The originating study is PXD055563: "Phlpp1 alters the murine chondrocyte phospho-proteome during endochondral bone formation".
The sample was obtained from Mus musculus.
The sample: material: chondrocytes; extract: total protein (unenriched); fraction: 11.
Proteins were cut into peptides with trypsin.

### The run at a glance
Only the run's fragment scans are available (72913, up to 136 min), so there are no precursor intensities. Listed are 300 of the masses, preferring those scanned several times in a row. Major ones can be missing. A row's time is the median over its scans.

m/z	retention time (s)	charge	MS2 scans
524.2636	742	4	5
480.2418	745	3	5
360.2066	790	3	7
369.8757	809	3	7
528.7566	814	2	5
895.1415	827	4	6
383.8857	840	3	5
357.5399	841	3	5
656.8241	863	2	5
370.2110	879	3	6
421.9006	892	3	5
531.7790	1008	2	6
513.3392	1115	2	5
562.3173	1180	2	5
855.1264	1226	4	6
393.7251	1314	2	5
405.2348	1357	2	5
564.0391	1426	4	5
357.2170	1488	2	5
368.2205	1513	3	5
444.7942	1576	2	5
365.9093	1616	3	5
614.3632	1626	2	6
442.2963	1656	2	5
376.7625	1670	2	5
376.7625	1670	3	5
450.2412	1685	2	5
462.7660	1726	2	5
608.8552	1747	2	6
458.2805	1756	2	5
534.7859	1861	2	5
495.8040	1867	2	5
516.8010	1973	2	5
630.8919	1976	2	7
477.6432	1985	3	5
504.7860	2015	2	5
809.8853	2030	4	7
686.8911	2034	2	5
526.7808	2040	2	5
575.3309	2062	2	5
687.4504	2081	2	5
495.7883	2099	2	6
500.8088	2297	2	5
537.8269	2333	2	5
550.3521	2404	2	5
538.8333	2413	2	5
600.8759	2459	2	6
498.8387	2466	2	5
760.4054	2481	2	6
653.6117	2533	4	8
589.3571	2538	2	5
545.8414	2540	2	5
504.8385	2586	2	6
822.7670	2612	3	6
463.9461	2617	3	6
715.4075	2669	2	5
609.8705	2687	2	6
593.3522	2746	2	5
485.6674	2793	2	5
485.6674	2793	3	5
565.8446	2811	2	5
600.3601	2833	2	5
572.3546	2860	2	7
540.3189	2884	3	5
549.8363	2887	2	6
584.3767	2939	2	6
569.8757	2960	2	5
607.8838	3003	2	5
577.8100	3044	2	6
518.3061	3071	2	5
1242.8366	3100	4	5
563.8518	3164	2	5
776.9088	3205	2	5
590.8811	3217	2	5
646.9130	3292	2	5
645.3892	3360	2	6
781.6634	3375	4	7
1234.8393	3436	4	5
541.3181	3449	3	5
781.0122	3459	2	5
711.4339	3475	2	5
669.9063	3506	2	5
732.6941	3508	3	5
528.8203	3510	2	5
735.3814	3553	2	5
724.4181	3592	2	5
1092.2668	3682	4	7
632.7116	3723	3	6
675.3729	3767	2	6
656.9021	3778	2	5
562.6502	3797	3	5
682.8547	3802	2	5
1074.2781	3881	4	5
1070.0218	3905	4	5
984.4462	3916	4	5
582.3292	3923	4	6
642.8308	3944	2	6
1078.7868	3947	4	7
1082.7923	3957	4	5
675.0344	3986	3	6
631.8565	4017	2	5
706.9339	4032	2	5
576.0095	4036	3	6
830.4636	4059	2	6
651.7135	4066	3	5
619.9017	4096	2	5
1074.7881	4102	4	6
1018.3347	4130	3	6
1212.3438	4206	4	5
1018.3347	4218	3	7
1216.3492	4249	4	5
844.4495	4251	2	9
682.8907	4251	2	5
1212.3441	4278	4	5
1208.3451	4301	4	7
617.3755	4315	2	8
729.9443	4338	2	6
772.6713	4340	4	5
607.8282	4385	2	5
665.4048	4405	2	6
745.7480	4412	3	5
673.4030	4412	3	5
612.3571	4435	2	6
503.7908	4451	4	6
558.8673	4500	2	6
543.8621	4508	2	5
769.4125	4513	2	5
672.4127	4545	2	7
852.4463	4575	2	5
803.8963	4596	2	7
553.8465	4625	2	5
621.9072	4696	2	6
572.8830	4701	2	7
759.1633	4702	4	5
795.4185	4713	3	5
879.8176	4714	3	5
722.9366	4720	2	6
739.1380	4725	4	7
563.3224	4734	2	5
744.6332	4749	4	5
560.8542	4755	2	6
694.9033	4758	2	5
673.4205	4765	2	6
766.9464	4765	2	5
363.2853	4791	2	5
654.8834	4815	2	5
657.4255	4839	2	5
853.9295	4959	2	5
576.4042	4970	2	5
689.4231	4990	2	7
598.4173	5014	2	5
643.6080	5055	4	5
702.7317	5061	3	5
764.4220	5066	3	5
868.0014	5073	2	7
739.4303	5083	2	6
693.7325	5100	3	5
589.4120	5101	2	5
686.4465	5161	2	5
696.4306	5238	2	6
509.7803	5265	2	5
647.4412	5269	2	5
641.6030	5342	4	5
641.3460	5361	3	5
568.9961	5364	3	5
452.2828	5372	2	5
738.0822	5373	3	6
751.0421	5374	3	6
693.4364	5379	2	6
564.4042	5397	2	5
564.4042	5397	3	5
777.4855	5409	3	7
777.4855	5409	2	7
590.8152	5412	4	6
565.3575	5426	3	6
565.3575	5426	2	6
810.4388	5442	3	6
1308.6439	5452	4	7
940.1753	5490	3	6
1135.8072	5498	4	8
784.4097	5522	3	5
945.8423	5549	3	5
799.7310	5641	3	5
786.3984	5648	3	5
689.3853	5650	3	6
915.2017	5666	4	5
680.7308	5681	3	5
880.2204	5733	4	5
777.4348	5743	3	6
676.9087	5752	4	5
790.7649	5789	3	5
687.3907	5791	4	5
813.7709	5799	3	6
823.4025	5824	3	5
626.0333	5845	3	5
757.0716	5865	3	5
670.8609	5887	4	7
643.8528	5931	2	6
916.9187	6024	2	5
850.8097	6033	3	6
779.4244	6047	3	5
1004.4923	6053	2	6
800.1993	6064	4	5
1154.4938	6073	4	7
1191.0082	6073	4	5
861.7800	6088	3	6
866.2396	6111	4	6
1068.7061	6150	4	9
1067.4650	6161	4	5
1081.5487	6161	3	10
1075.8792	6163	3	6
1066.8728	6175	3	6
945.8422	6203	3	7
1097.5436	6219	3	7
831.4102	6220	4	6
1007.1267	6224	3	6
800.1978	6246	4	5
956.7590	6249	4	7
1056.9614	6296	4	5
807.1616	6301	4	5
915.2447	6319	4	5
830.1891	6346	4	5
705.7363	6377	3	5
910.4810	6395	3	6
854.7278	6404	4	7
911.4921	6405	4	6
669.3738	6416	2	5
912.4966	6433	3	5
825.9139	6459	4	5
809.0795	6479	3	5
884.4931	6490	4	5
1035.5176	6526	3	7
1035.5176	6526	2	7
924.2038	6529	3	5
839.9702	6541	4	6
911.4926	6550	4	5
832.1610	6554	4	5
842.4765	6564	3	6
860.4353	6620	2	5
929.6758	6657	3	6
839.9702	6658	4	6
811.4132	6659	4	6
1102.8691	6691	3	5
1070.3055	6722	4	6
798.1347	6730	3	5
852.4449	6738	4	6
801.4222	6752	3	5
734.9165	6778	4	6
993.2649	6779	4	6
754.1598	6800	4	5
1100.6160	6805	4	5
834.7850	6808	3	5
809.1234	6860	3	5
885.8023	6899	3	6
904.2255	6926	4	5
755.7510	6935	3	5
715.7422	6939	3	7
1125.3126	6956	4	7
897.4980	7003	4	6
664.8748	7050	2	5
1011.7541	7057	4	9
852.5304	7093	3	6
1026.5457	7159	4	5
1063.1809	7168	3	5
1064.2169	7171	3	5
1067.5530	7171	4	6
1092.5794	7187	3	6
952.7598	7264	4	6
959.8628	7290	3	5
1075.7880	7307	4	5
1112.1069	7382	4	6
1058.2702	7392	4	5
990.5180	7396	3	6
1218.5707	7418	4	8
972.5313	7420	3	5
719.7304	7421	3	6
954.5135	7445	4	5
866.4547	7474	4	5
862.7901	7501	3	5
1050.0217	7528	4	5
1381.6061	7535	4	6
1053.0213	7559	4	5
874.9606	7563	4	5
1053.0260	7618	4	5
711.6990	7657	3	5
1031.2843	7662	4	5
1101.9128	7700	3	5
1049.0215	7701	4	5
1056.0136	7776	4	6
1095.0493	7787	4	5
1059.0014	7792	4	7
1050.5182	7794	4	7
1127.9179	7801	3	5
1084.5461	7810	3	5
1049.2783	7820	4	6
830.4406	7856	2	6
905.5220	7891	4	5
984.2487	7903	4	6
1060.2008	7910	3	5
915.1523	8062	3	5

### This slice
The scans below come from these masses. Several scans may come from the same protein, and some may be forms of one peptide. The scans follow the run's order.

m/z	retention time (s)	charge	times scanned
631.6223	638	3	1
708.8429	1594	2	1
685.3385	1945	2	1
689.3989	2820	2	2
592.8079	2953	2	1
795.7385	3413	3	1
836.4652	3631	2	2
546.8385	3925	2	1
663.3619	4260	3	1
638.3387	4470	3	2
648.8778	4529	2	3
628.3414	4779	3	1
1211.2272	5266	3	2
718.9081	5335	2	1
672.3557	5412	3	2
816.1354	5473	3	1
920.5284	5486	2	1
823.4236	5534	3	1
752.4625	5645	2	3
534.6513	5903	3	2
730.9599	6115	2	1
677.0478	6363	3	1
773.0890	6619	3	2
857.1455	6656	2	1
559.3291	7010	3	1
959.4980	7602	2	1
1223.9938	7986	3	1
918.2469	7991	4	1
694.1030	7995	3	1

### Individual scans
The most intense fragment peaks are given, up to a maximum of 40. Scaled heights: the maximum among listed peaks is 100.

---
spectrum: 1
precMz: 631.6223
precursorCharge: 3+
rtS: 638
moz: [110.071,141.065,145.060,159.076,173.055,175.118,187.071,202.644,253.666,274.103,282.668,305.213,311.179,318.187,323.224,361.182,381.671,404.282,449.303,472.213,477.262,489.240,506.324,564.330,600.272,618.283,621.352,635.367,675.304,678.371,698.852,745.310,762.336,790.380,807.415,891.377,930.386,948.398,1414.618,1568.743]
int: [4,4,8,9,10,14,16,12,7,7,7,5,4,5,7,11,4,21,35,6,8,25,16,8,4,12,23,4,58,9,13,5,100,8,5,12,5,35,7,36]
Fragment annotation: nothing assigned
Best hit: no confident match

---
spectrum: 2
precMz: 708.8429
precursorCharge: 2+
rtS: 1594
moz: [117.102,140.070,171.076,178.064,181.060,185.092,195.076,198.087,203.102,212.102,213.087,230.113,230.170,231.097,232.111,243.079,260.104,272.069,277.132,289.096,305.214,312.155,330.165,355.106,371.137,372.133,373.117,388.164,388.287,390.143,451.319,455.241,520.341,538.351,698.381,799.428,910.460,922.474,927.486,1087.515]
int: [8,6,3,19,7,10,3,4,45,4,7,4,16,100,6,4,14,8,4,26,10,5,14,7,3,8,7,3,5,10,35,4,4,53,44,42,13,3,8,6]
Fragment annotation:
mz,ion
203.102,a2
212.102,int(QT-H2O)
213.087,b2-H2O
230.113,int(QT)
231.097,b2
232.111,int(VC[Carbamidomethyl]-CO)
260.104,int(VC[Carbamidomethyl])
289.096,int(C[Carbamidomethyl]Q)
305.214,tag ion
312.155,b3-H2O
330.165,b3
372.133,int(C[Carbamidomethyl]QT-H2O)
388.164,int(VC[Carbamidomethyl]Q)
390.143,int(C[Carbamidomethyl]QT)
451.319,y1
455.241,y5-H2O^2+
520.341,y2-H2O
538.351,y2
698.381,y3
799.428,y4
910.460,y5-NH3
927.486,y5
1087.515,y6
Best hit: TEVC[Carbamidomethyl]QTC[Carbamidomethyl]SK[TMTpro]
Confidence in the match: 0.99

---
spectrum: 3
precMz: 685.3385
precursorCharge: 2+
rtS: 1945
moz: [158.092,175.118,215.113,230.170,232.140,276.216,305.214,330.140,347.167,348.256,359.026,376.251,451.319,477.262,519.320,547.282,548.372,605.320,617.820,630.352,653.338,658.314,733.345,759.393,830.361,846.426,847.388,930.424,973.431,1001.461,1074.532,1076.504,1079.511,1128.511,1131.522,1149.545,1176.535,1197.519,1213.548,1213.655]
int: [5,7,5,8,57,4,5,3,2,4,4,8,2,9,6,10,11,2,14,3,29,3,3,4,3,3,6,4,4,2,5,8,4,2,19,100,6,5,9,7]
Fragment annotation:
mz,ion
158.092,y1-NH3
175.118,y1
215.113,y2-NH3
232.140,y2
305.214,tag ion
330.140,y3-NH3
347.167,y3
348.256,a1
376.251,b1
547.282,y5
630.352,b4-CH4SO
653.338,precursor-CH4SO^2+
658.314,y6-H2O
733.345,y7
759.393,b5-CH4SO
830.361,y8-NH3
846.426,b6-CH4SO
847.388,y8
930.424,y9-CH4SO
1074.532,b8-CH4SO
Best hit: [TMTpro]-AM[Oxidation]NGESLDGR
Confidence in the match: 0.99

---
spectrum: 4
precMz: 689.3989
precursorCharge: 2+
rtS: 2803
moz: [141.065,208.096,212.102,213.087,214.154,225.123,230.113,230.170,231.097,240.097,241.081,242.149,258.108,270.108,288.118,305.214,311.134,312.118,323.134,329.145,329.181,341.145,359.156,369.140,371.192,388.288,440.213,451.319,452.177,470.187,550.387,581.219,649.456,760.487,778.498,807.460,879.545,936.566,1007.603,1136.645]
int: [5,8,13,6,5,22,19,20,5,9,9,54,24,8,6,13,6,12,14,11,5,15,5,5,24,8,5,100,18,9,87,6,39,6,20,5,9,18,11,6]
Fragment annotation:
mz,ion
212.102,int(AGT-H2O)
213.087,int(TE-H2O)
214.154,a2
225.123,b2-NH3
230.113,int(AGT)
231.097,int(TE)
240.097,int(QE-H2O)
242.149,b2
258.108,int(QE)
270.108,int(GTE-H2O)
288.118,int(GTE)
305.214,tag ion
311.134,int(QEA-H2O)
329.145,int(QEA)
359.156,int(EAGT)
371.192,b3
451.319,y1
550.387,y2
649.456,y3
760.487,y4-H2O
778.498,y4
879.545,y5
936.566,y6
1007.603,y7
1136.645,y8
Best hit: IQEAGTEVVK[TMTpro]
Confidence in the match: 0.99

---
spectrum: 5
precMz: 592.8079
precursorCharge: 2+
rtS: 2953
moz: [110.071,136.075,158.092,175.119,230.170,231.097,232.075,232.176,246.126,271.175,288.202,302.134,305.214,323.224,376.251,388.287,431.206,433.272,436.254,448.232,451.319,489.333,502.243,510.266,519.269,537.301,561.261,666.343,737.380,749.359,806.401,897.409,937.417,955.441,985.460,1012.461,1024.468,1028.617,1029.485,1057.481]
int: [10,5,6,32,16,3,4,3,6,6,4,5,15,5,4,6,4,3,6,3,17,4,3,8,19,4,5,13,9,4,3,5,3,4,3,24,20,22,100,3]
Fragment annotation:
mz,ion
158.092,y1-NH3
175.119,y1
271.175,y2-NH3
288.202,y2
302.134,int(TEA)
305.214,tag ion
431.206,y3-NH3
436.254,b1
448.232,y3
502.243,y4-NH3
519.269,y4
537.301,b2
666.343,b3
737.380,b4
749.359,y6
897.409,b5
Best hit: [TMTpro]-MTEAC[Carbamidomethyl]IR
Confidence in the match: 0.99

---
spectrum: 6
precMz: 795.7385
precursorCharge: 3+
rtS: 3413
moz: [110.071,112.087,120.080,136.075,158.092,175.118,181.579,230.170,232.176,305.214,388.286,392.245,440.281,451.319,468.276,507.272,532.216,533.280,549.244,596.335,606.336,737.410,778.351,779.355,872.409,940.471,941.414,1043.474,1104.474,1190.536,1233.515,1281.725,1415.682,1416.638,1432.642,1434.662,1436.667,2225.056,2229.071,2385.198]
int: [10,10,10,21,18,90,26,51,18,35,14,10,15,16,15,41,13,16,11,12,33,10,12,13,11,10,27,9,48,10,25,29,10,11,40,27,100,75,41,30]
Fragment annotation:
mz,ion
112.087,Imm-R-NH3
136.075,Imm-Y
158.092,y1-NH3
175.118,y1
305.214,tag ion
392.245,b1
507.272,b2
532.216,y4-NH3
549.244,y4
606.336,b3
778.351,y6
941.414,y7
1104.474,y8
1233.515,y9
1281.725,b6
2385.198,precursor
Best hit: [TMTpro]-SDVNK[TMTpro]EYYTQNMER
Confidence in the match: 0.99

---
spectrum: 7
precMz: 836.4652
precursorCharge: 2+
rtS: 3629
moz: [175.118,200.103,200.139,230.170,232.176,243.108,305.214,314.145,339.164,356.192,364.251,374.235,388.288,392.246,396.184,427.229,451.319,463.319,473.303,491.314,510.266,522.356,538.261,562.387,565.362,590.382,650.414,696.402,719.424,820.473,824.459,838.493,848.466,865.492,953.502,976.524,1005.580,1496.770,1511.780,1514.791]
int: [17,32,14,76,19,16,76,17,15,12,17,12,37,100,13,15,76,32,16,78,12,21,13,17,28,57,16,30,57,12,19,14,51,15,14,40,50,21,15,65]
Fragment annotation:
mz,ion
305.214,tag ion
364.251,a1
392.246,b1
451.319,y1
463.319,a2
473.303,b2-H2O
491.314,b2
562.387,a3
565.362,y2
590.382,b3
696.402,y3
719.424,b4
820.473,a5
824.459,y4
848.466,b5
953.502,y5
976.524,b6
Best hit: [TMTpro]-SVVEEQMNK[TMTpro]
Confidence in the match: 0.99

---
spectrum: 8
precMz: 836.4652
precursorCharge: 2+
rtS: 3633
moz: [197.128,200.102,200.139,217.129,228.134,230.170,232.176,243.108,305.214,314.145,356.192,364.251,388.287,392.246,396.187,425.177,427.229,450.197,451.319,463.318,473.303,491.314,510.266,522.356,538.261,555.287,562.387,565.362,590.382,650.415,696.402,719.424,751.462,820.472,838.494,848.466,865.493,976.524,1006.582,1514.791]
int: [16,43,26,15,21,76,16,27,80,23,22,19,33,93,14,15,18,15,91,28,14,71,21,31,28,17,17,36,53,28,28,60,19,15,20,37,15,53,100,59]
The same precursor as scan 7 and at about the same time. The peaks in common include that scan's b2, b3, b4, b5, b6, y1, y2 and y3.
Fragment annotation:
mz,ion
305.214,tag ion
364.251,a1
392.246,b1
451.319,y1
463.318,a2
473.303,b2-H2O
491.314,b2
562.387,a3
565.362,y2
590.382,b3
696.402,y3
719.424,b4
820.472,a5
848.466,b5
976.524,b6
Best hit: [TMTpro]-SVVEEQMNK[TMTpro]
Confidence in the match: 0.99

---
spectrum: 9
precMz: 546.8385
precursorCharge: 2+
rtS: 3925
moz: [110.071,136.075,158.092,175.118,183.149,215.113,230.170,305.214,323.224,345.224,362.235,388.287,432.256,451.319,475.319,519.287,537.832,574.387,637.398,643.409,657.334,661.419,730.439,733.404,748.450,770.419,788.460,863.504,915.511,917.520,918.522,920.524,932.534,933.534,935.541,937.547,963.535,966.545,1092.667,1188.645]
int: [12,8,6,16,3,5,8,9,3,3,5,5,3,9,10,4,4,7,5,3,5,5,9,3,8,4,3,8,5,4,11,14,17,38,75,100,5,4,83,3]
Fragment annotation:
mz,ion
158.092,y1-NH3
175.118,y1
215.113,y2-NH3
305.214,tag ion
345.224,y3
362.235,b1
432.256,y4
475.319,b2
519.287,y5
537.832,precursor-H2O^2+
574.387,b3
643.409,b4-H2O
661.419,b4
730.439,b5-H2O
748.450,b5
1092.667,precursor
Best hit: [TMTpro]-GLVSSLGR
Confidence in the match: 0.99

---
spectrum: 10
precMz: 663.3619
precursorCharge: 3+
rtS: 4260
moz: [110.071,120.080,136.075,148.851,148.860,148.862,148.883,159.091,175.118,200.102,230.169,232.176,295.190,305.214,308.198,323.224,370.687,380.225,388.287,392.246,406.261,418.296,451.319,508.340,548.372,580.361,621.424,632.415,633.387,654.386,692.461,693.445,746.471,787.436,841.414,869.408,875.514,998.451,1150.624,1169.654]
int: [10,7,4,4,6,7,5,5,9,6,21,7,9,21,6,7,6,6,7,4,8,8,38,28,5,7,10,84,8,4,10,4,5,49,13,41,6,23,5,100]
Fragment annotation:
mz,ion
295.190,b2^2+
305.214,tag ion
370.687,b3^2+
451.319,y1
508.340,y2
621.424,y3
692.461,y4
841.414,a4
869.408,b4
998.451,b5
Best hit: [TMTpro]-RQC[Trioxidation]EEVAQALGK[TMTpro]
Confidence in the match: 0.90

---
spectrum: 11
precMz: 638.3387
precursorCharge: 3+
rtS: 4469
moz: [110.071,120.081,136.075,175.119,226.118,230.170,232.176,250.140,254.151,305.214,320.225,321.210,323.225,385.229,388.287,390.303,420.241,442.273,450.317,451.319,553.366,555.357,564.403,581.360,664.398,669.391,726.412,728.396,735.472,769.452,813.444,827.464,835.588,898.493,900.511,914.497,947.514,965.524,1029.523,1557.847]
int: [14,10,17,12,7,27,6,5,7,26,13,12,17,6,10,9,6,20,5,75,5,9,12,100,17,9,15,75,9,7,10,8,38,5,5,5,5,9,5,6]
Fragment annotation:
mz,ion
136.075,Imm-Y
305.214,tag ion
390.303,a1
451.319,y1
553.366,a2
581.360,b2
664.398,b3-CH4SO
669.391,y3
726.412,y4
728.396,b3
813.444,y5
827.464,b4
914.497,b5
965.524,b6-CH4SO
1029.523,b6
Best hit: [TMTpro]-LYM[Oxidation]VSDASGSMK[TMTpro]
Confidence in the match: 0.99

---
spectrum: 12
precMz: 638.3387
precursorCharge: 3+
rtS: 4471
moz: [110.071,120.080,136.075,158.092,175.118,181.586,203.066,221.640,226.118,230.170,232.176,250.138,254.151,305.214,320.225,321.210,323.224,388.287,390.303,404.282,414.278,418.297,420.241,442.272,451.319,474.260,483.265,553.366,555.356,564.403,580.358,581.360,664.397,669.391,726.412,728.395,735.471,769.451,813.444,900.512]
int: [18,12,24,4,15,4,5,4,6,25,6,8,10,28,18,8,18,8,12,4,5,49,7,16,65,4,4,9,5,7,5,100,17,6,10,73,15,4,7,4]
The same precursor as scan 11 and at about the same time. Recurring here: that scan's b2, b3, y1, y3, y4 and y5.
Fragment annotation:
mz,ion
136.075,Imm-Y
203.066,int(SD)
305.214,tag ion
390.303,a1
418.297,b1
451.319,y1
553.366,a2
581.360,b2
664.397,b3-CH4SO
669.391,y3
726.412,y4
728.395,b3
813.444,y5
Best hit: [TMTpro]-LYM[Oxidation]VSDASGSMK[TMTpro]
Confidence in the match: 0.99

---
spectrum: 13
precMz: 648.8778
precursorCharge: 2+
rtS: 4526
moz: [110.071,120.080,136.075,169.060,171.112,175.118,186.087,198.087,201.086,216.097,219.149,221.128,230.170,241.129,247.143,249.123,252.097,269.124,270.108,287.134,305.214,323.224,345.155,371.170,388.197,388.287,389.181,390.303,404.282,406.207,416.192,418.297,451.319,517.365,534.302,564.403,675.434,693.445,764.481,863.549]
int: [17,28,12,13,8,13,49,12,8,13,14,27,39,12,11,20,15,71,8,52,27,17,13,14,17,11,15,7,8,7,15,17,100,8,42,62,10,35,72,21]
Fragment annotation:
mz,ion
120.080,Imm-F
169.060,b2-NH3
171.112,int(VA)
186.087,b2
198.087,int(NT-H2O)
201.086,int(AE)
216.097,int(NT)
219.149,int(FV-CO)
221.128,int(TF-CO)
247.143,int(FV)
249.123,int(TF)
269.124,b3-H2O
270.108,b3-NH3
287.134,b3
305.214,tag ion
416.192,b4-H2O
451.319,y1
564.403,y2
675.434,y3-H2O
693.445,y3
764.481,y4
863.549,y5
Best hit: ANTFVAELK[TMTpro]
Confidence in the match: 0.99

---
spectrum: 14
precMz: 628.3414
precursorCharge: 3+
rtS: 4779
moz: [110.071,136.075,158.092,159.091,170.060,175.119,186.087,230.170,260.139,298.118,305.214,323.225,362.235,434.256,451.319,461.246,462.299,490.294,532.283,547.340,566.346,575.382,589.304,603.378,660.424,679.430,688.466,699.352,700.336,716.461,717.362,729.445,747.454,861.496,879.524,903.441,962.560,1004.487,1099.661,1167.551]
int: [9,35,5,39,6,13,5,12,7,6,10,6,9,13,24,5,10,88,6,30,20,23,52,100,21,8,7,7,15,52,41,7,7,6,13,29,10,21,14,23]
Fragment annotation:
mz,ion
136.075,Imm-Y
158.092,y1-NH3
159.091,Imm-W
175.119,y1
186.087,int(QG)
305.214,tag ion
362.235,b1
461.246,y4
462.299,a2
490.294,b2
532.283,y5
575.382,a3
589.304,y6
603.378,b3
688.466,a4
699.352,y7-H2O
700.336,y7-NH3
716.461,b4
717.362,y7
879.524,b5
903.441,y8
962.560,b6-H2O
1004.487,y9
1167.551,y10
Best hit: [TMTpro]-GQIIYTWQGANATR
Confidence in the match: 0.99

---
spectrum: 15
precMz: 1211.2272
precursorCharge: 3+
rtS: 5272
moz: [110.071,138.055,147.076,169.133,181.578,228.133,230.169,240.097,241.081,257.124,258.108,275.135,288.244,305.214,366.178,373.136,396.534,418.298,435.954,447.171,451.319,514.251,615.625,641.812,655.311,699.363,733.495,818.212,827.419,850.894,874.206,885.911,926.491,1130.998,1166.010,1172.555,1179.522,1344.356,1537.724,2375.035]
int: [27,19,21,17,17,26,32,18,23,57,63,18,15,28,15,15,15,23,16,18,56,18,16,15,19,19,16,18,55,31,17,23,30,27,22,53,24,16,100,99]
Fragment annotation:
mz,ion
110.071,Imm-H
147.076,y1
228.133,int(QV)
257.124,y2-H2O
258.108,y2-NH3
275.135,y2
305.214,tag ion
366.178,int(DHL)
373.136,int(NEE)
447.171,int(TTDE)
514.251,int(PVTTD)
655.311,b9^2+
699.363,b4
827.419,b5
850.894,b12^2+
926.491,b6
1130.998,b17^2+
1172.555,b8
1537.724,b11
2375.035,b18
Best hit: [TMTpro]-GSSYQVMDHLDYSTNEENPVTTDEQIVQQ
Confidence in the match: 0.90

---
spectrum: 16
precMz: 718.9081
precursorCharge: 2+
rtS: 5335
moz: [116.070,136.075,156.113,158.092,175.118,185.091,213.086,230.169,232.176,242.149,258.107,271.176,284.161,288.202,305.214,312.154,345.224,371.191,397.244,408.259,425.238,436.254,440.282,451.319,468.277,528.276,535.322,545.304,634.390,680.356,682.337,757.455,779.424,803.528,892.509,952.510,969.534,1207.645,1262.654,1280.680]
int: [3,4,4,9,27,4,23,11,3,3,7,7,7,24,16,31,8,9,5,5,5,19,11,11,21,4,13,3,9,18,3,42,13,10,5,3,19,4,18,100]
Fragment annotation:
mz,ion
136.075,Imm-Y
158.092,y1-NH3
175.118,y1
271.176,y2-NH3
288.202,y2
305.214,tag ion
312.154,int(PDV)
371.191,int(IQE)
425.238,int(PDVI)
440.282,a1
468.277,b1
528.276,y4-NH3
545.304,y4
680.356,b3
682.337,int(PDVIQE)
757.455,y6
779.424,b4
892.509,b5
952.510,y8-NH3
969.534,y8
Best hit: [TMTpro]-YPDVIQELR
Confidence in the match: 0.99

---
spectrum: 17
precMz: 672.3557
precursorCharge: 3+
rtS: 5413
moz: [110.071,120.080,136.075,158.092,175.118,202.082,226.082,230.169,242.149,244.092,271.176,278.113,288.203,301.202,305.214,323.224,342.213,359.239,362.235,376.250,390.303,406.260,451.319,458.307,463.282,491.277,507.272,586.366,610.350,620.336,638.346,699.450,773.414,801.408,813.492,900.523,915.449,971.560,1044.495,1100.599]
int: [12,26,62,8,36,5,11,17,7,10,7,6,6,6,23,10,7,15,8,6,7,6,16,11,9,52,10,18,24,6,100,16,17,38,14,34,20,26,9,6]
Fragment annotation:
mz,ion
120.080,Imm-F
136.075,Imm-Y
158.092,y1-NH3
175.118,y1
202.082,int(SN)
226.082,int(NE-H2O)
242.149,int(LQ)
244.092,int(NE)
271.176,y2-NH3
278.113,int(YN)
288.203,y2
305.214,tag ion
342.213,y3-NH3
359.239,y3
362.235,b1
458.307,y4
463.282,a2
491.277,b2
586.366,y5
610.350,a3
620.336,b3-H2O
638.346,b3
699.450,y6
773.414,a4
801.408,b4
813.492,y7
900.523,y8
915.449,b5
971.560,y9
1044.495,b6
1100.599,y10
Best hit: [TMTpro]-GEFYNEASNLQVAIR
Confidence in the match: 0.99

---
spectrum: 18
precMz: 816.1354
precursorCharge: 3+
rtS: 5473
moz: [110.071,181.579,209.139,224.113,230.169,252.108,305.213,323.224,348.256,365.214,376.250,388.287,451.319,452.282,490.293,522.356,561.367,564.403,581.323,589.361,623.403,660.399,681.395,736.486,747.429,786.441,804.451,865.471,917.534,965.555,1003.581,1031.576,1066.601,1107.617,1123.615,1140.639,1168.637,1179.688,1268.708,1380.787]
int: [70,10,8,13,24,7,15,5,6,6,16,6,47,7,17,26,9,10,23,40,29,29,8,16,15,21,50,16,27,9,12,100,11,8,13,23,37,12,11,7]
Fragment annotation:
mz,ion
110.071,Imm-H
224.113,int(NH-CO)
252.108,int(NH)
305.213,tag ion
348.256,a1
376.250,b1
451.319,y1
490.293,b3
522.356,y2
561.367,a4
589.361,b4
623.403,y3
660.399,b5
736.486,y4
747.429,b6
786.441,b7-H2O
804.451,b7
917.534,b8
965.555,y6
1003.581,a9
1031.576,b9
1066.601,y7
1140.639,a10
1168.637,b10
1179.688,y8
1380.787,b12
Best hit: [TMTpro]-AGGVASGLNHVLTNDLTAK[TMTpro]
Confidence in the match: 0.99

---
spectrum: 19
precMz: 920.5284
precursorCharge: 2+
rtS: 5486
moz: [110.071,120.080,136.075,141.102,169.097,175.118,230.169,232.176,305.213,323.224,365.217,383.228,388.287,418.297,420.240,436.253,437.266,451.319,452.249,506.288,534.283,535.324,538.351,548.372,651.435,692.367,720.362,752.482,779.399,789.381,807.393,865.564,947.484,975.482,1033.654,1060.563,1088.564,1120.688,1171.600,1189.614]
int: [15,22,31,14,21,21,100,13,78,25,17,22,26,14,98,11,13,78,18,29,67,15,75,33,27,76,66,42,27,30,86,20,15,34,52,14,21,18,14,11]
Fragment annotation:
mz,ion
141.102,int(PA-CO)
169.097,int(PA)
305.213,tag ion
383.228,int(PALT)
420.240,b1
451.319,y1
506.288,a2
534.283,b2
538.351,y2
651.435,y3
692.367,a3
720.362,b3
752.482,y4
779.399,a4
789.381,b4-H2O
807.393,b4
865.564,y5
947.484,a6
975.482,b6
1033.654,y7
1088.564,b7
1120.688,y8
1171.600,b8-H2O
1189.614,b8
Best hit: [TMTpro]-DNWSPALTISK[TMTpro]
Confidence in the match: 0.99

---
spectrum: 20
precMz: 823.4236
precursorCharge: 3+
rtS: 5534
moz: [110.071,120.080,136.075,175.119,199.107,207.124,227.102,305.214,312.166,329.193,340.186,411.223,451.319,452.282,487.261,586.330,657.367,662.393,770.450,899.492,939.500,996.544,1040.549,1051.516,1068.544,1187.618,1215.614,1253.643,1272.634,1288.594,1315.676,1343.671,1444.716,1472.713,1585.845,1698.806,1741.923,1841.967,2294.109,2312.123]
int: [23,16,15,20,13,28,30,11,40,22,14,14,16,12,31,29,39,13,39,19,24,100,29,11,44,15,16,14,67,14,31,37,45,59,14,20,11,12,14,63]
Fragment annotation:
mz,ion
120.080,Imm-F
175.119,y1
199.107,int(EP-CO)
227.102,int(EP)
305.214,tag ion
312.166,y3-NH3
329.193,y3
340.186,int(PEL)
411.223,int(PELA)
487.261,y5
586.330,y6
657.367,y7
662.393,b3-NH3
770.450,y8
899.492,y9
939.500,b5
996.544,y10
1040.549,a6
1051.516,b6-NH3
1068.544,b6
1187.618,a7
1215.614,b7
1253.643,y13
1272.634,b8
1315.676,a9
1343.671,b9
1444.716,a10
1472.713,b10
1698.806,b12
Best hit: [TMTpro]-RAFMEEFGAEPELAVSAPGR
Confidence in the match: 0.99

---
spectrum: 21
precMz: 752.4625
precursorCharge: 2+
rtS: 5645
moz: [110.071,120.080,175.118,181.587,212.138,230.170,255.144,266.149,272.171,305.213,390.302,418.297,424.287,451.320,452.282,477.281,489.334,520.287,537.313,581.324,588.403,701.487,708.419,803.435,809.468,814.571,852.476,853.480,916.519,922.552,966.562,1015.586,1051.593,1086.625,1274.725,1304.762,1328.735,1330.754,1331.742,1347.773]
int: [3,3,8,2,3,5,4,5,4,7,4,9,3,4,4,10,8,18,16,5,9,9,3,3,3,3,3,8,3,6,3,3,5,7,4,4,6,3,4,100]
Fragment annotation:
mz,ion
175.118,y1
305.213,tag ion
390.302,a1
418.297,b1
489.334,b2
588.403,b3
701.487,b4
803.435,y7
814.571,b5
916.519,y8
1015.586,y9
1086.625,y10
Best hit: [TMTpro]-LAVLITNSNVR
Confidence in the match: 0.99

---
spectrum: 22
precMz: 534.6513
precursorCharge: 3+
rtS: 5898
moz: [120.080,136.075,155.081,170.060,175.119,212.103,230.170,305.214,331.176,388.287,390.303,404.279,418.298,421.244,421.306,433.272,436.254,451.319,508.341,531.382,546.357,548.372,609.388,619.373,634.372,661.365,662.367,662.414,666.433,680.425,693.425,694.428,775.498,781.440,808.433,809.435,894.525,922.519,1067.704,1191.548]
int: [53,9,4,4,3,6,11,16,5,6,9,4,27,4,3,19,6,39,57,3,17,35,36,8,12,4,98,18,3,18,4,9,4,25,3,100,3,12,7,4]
Fragment annotation:
mz,ion
120.080,Imm-F
305.214,tag ion
390.303,a1
418.298,b1
451.319,y1
508.341,y2
609.388,y3
634.372,a3
662.367,b3
662.414,y4-H2O
680.425,y4
775.498,y5-H2O
781.440,a4
809.435,b4
894.525,a5
922.519,b5
Best hit: [TMTpro]-IDEFLATGK[TMTpro]
Confidence in the match: 0.99

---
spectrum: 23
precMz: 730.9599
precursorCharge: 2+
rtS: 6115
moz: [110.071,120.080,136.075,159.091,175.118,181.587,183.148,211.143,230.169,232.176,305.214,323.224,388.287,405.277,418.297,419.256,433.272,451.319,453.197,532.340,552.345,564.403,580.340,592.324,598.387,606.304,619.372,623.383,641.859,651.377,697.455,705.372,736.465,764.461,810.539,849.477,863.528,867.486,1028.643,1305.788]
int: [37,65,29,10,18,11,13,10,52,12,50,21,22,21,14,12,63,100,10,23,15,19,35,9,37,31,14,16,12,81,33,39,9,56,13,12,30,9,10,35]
Fragment annotation:
mz,ion
120.080,Imm-F
305.214,tag ion
405.277,a1
433.272,b1
451.319,y1
552.345,a2
580.340,b2
598.387,y2
623.383,a3
651.377,b3
697.455,y3
736.465,a4
764.461,b4
810.539,y4
863.528,b5
1028.643,y6
Best hit: [TMTpro]-QFAIVFK[TMTpro]
Confidence in the match: 0.99

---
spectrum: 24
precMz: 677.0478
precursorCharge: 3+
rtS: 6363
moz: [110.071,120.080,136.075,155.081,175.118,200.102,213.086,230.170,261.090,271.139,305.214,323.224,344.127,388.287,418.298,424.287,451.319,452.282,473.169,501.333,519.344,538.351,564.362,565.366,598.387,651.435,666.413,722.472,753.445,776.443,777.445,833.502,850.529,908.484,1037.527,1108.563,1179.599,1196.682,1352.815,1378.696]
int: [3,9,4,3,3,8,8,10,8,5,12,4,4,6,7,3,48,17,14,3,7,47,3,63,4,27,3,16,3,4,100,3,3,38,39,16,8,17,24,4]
Fragment annotation:
mz,ion
120.080,Imm-F
200.102,int(AQ)
213.086,int(PD)
261.090,int(ME)
271.139,int(AAQ)
305.214,tag ion
344.127,int(PDM)
424.287,a1
451.319,y1
452.282,b1
473.169,int(PDME)
538.351,y2
565.366,b2
651.435,y3
722.472,y4
777.445,b4
833.502,y5-NH3
850.529,y5
908.484,b5
1037.527,b6
1108.563,b7
1179.599,b8
1378.696,b10
Best hit: [TMTpro]-FLPDMEAAQALSK[TMTpro]
Confidence in the match: 0.99

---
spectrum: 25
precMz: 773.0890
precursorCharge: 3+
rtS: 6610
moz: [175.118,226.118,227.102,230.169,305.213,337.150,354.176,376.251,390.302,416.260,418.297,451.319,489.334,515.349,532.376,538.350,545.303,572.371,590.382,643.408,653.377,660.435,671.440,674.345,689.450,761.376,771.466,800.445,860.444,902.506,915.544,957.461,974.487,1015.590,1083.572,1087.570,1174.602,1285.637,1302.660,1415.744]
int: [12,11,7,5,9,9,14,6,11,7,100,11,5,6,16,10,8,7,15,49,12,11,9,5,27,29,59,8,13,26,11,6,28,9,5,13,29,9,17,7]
Fragment annotation:
mz,ion
175.118,y1
226.118,int(PQ)
305.213,tag ion
354.176,int(PQQ)
390.302,a1
416.260,y3
418.297,b1
515.349,b2
545.303,y4
643.408,b3
674.345,y5
761.376,y6
771.466,b4
860.444,y7
902.506,b5
957.461,y8-NH3
974.487,y8
1015.590,b6
1087.570,y9
1174.602,y10
1285.637,y11-NH3
1302.660,y11
1415.744,y12
Best hit: [TMTpro]-LPQQMLQSLNVSEELQR
Confidence in the match: 0.99

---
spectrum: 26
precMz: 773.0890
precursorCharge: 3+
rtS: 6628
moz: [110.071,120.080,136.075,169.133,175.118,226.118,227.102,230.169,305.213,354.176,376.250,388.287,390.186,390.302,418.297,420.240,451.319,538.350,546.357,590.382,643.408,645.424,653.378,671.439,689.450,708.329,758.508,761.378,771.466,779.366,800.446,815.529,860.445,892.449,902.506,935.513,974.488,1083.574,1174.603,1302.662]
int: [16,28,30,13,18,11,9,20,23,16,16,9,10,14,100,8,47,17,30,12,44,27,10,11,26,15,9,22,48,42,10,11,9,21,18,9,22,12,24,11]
The same precursor as scan 25 and at about the same time. The peaks in common include that scan's b4, b5, y1, y6, y7, y8, y10 and y11.
Fragment annotation:
mz,ion
175.118,y1
305.213,tag ion
354.176,int(PQQ)
390.302,a1
418.297,b1
643.408,b3
761.378,y6
771.466,b4
860.445,y7
902.506,b5
974.488,y8
1174.603,y10
1302.662,y11
Best hit: [TMTpro]-LPQQMLQSLNVSEELQR
Confidence in the match: 0.99

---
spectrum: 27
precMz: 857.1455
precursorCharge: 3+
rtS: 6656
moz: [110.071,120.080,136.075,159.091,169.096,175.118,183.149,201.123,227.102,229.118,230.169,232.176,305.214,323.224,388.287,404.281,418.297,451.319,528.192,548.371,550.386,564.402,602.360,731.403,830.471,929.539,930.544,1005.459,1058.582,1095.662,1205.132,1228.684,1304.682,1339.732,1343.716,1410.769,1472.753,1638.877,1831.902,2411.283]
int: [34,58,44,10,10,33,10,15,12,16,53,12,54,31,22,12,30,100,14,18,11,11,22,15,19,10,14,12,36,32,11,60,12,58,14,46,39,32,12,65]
Fragment annotation: nothing assigned
Best hit: unknown

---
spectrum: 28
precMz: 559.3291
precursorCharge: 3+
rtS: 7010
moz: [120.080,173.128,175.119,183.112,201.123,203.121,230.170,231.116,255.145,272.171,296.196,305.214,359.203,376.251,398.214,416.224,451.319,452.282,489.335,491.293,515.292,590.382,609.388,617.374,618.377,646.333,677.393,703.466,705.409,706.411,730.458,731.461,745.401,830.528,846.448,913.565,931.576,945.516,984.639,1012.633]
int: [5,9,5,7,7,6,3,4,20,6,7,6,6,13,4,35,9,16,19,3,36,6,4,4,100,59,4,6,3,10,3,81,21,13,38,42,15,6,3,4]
Fragment annotation:
mz,ion
173.128,int(VT-CO)
175.119,y1
183.112,int(VT-H2O)
201.123,int(VT)
203.121,int(VM-CO)
231.116,int(VM)
255.145,y2-NH3
272.171,y2
305.214,tag ion
359.203,y3
376.251,b1
398.214,y4-H2O
416.224,y4
489.335,b2
515.292,y5
590.382,a3
618.377,b3
646.333,y6
703.466,a4
731.461,b4
745.401,y7
830.528,b5
846.448,y8
913.565,b6-H2O
931.576,b6
945.516,y9
1012.633,b7-H2O
Best hit: [TMTpro]-ALELVTVMVGSPR
Confidence in the match: 0.99

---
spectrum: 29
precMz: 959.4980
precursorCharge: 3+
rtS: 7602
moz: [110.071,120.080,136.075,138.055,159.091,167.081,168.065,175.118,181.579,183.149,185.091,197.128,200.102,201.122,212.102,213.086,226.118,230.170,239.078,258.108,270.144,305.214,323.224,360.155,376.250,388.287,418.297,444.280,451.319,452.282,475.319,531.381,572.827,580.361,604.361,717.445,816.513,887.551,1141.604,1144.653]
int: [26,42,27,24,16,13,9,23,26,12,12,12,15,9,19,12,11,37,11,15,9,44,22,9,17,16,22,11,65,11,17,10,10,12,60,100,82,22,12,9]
Fragment annotation:
mz,ion
120.080,Imm-F
167.081,int(PS-H2O)
185.091,int(PS)
200.102,int(AQ)
258.108,int(QE)
305.214,tag ion
376.250,b1
451.319,y1
475.319,b2
580.361,y2
604.361,b3
717.445,b4
816.513,b5
887.551,b6
1141.604,y7
1144.653,b8
Best hit: [TMTpro]-AVEIVAQEMMTDLPSTFEEK[TMTpro]
Confidence in the match: 0.95

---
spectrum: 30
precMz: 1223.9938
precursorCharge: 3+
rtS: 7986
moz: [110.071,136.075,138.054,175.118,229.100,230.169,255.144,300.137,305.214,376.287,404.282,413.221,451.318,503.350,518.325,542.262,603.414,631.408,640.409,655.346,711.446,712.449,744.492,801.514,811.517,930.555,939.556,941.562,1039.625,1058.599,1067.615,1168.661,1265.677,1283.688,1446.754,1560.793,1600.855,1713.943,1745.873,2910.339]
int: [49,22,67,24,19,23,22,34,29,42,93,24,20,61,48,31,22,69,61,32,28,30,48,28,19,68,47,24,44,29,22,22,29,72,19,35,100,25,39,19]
Fragment annotation:
mz,ion
110.071,Imm-H
136.075,Imm-Y
175.118,y1
229.100,int(PM)
255.144,y2-NH3
300.137,int(PMA)
305.214,tag ion
376.287,a1
404.282,b1
413.221,int(LPMA)
518.325,b2
542.262,int(PMALE)
603.414,a3
631.408,b3
655.346,int(PMALEL)
744.492,b4
801.514,b5
930.555,b6
1039.625,a7
1058.599,y10
1067.615,b7
1168.661,b8
1265.677,b9-H2O
1283.688,b9
1446.754,b10
1560.793,b11
1745.873,b13
Best hit: [TMTpro]-VNLIGEHTDYNQGLVLPMALELVTVMVGSPR
Confidence in the match: 0.90

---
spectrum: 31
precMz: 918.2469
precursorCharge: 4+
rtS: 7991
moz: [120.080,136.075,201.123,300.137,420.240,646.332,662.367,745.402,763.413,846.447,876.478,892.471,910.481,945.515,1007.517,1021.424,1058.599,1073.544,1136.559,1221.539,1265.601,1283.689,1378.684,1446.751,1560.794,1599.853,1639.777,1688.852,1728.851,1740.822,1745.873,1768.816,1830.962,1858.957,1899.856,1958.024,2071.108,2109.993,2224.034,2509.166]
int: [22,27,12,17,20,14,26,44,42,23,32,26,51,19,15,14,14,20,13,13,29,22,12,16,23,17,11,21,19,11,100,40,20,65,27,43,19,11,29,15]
The same neutral mass as scan 30, in a different charge state and at about the same time. Shared peaks include scan 30's b9, b10, b11, b13 and y10.
Fragment annotation:
mz,ion
136.075,Imm-Y
201.123,int(VT)
300.137,int(PMA)
646.332,y6
745.402,y7
846.447,y8
945.515,y9
1058.599,y10
1283.689,b9
1446.751,b10
1560.794,b11
1599.853,y15
1688.852,b12
1728.851,b13-NH3
1745.873,b13
1830.962,a14
1858.957,b14
1958.024,b15
2071.108,b16
Best hit: [TMTpro]-VNLIGEHTDYNQGLVLPMALELVTVMVGSPR
Confidence in the match: 0.90

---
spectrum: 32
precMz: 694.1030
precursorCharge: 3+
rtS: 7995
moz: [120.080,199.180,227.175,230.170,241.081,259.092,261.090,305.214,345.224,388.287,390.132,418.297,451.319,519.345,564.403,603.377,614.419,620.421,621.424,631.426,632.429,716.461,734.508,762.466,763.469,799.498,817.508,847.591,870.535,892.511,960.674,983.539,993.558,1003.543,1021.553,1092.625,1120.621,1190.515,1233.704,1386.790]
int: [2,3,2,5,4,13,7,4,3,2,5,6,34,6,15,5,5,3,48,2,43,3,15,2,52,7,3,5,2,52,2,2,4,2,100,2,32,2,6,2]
Fragment annotation:
mz,ion
199.180,int(LL-CO)
227.175,int(LL)
241.081,int(EE-H2O)
259.092,int(EE)
261.090,int(ME)
305.214,tag ion
390.132,int(MEE)
418.297,b1
451.319,y1
519.345,b2
564.403,y2
614.419,b3-H2O
621.424,y3
632.429,b3
734.508,y4
763.469,b4
847.591,y5
892.511,b5
960.674,y6
993.558,a6
1003.543,b6-H2O
1021.553,b6
1092.625,a7
1120.621,b7
1233.704,b8
Best hit: [TMTpro]-LTLMEEVLLLGLK[TMTpro]
Confidence in the match: 0.99

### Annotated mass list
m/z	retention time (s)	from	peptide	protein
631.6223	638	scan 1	no label	-
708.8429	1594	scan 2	TEVC[Carbamidomethyl]QTC[Carbamidomethyl]SK[TMTpro]	Rbm22
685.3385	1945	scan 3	[TMTpro]-AM[Oxidation]NGESLDGR	Rbm3
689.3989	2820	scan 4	IQEAGTEVVK[TMTpro]	Mdh2
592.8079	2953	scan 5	[TMTpro]-MTEAC[Carbamidomethyl]IR	Nfkb1
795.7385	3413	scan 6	[TMTpro]-SDVNK[TMTpro]EYYTQNMER	Rbm22
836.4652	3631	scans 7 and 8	[TMTpro]-SVVEEQMNK[TMTpro]	Cul7
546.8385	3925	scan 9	[TMTpro]-GLVSSLGR	Cul7
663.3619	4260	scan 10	[TMTpro]-RQC[Trioxidation]EEVAQALGK[TMTpro]	Galk1
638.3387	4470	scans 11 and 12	[TMTpro]-LYM[Oxidation]VSDASGSMK[TMTpro]	Scin
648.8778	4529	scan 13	ANTFVAELK[TMTpro]	Mdh2
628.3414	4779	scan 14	[TMTpro]-GQIIYTWQGANATR	Scin
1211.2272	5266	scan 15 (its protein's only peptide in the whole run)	[TMTpro]-GSSYQVMDHLDYSTNEENPVTTDEQIVQQ	Sppl2a (rests on one peptide)
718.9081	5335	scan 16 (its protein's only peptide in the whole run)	[TMTpro]-YPDVIQELR	Cnnm4 (rests on one peptide)
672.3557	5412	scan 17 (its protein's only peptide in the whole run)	[TMTpro]-GEFYNEASNLQVAIR	Ndufv1 (rests on one peptide)
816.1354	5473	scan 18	[TMTpro]-AGGVASGLNHVLTNDLTAK[TMTpro]	Scin
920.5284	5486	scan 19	[TMTpro]-DNWSPALTISK[TMTpro]	Ube2e1 (or a close relative)
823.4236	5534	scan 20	[TMTpro]-RAFMEEFGAEPELAVSAPGR	Galk1
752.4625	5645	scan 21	[TMTpro]-LAVLITNSNVR	Galk1
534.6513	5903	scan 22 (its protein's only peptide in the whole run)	[TMTpro]-IDEFLATGK[TMTpro]	Polb (rests on one peptide)
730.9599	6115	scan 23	[TMTpro]-QFAIVFK[TMTpro]	Nfkb1
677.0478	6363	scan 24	[TMTpro]-FLPDMEAAQALSK[TMTpro]	Cul7
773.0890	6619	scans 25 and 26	[TMTpro]-LPQQMLQSLNVSEELQR	Cul7
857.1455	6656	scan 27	no label	-
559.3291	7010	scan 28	[TMTpro]-ALELVTVMVGSPR	Galk1
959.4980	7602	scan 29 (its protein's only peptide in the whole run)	[TMTpro]-AVEIVAQEMMTDLPSTFEEK[TMTpro]	Scp2 (rests on one peptide)
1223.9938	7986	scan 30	[TMTpro]-VNLIGEHTDYNQGLVLPMALELVTVMVGSPR	Galk1
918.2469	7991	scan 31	[TMTpro]-VNLIGEHTDYNQGLVLPMALELVTVMVGSPR	Galk1
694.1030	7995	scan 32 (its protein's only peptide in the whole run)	[TMTpro]-LTLMEEVLLLGLK[TMTpro]	Golph3 (or a close relative) (rests on one peptide)

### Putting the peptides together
- Scans 2 and 6: 2 peptides of Pre-mRNA-splicing factor RBM22 (Rbm22, Q8BHS3). These scans cover residues 68-76 and 110-123 of its 420 residues.
- Scans 4 and 13: 2 peptides of Malate dehydrogenase, mitochondrial (Mdh2, P08249). These scans cover residues 177-185 and 230-239 of its 338 residues.
- Scans 5 and 23: 2 peptides of Nuclear factor NF-kappa-B p105 subunit (Nfkb1, P25799). These scans cover residues 155-161 and 306-312 of its 971 residues.
- Scans 7, 8, 9, 24, 25 and 26: 4 peptides of Cullin-7 (Cul7, Q8VE73). These scans cover residues 1007-1019, 1128-1136, 1279-1295 and 1596-1603 of its 1689 residues.
- Scans 10, 20, 21, 28, 30 and 31: 5 peptides of Galactokinase (Galk1, Q9R0N0). These scans cover residues 18-68, 218-228 and 241-252 of its 392 residues.
- Scans 11, 12, 14 and 18: 3 peptides of Scinderin (Scin, Q60604). These scans cover residues 119-137, 251-262 and 434-447 of its 715 residues.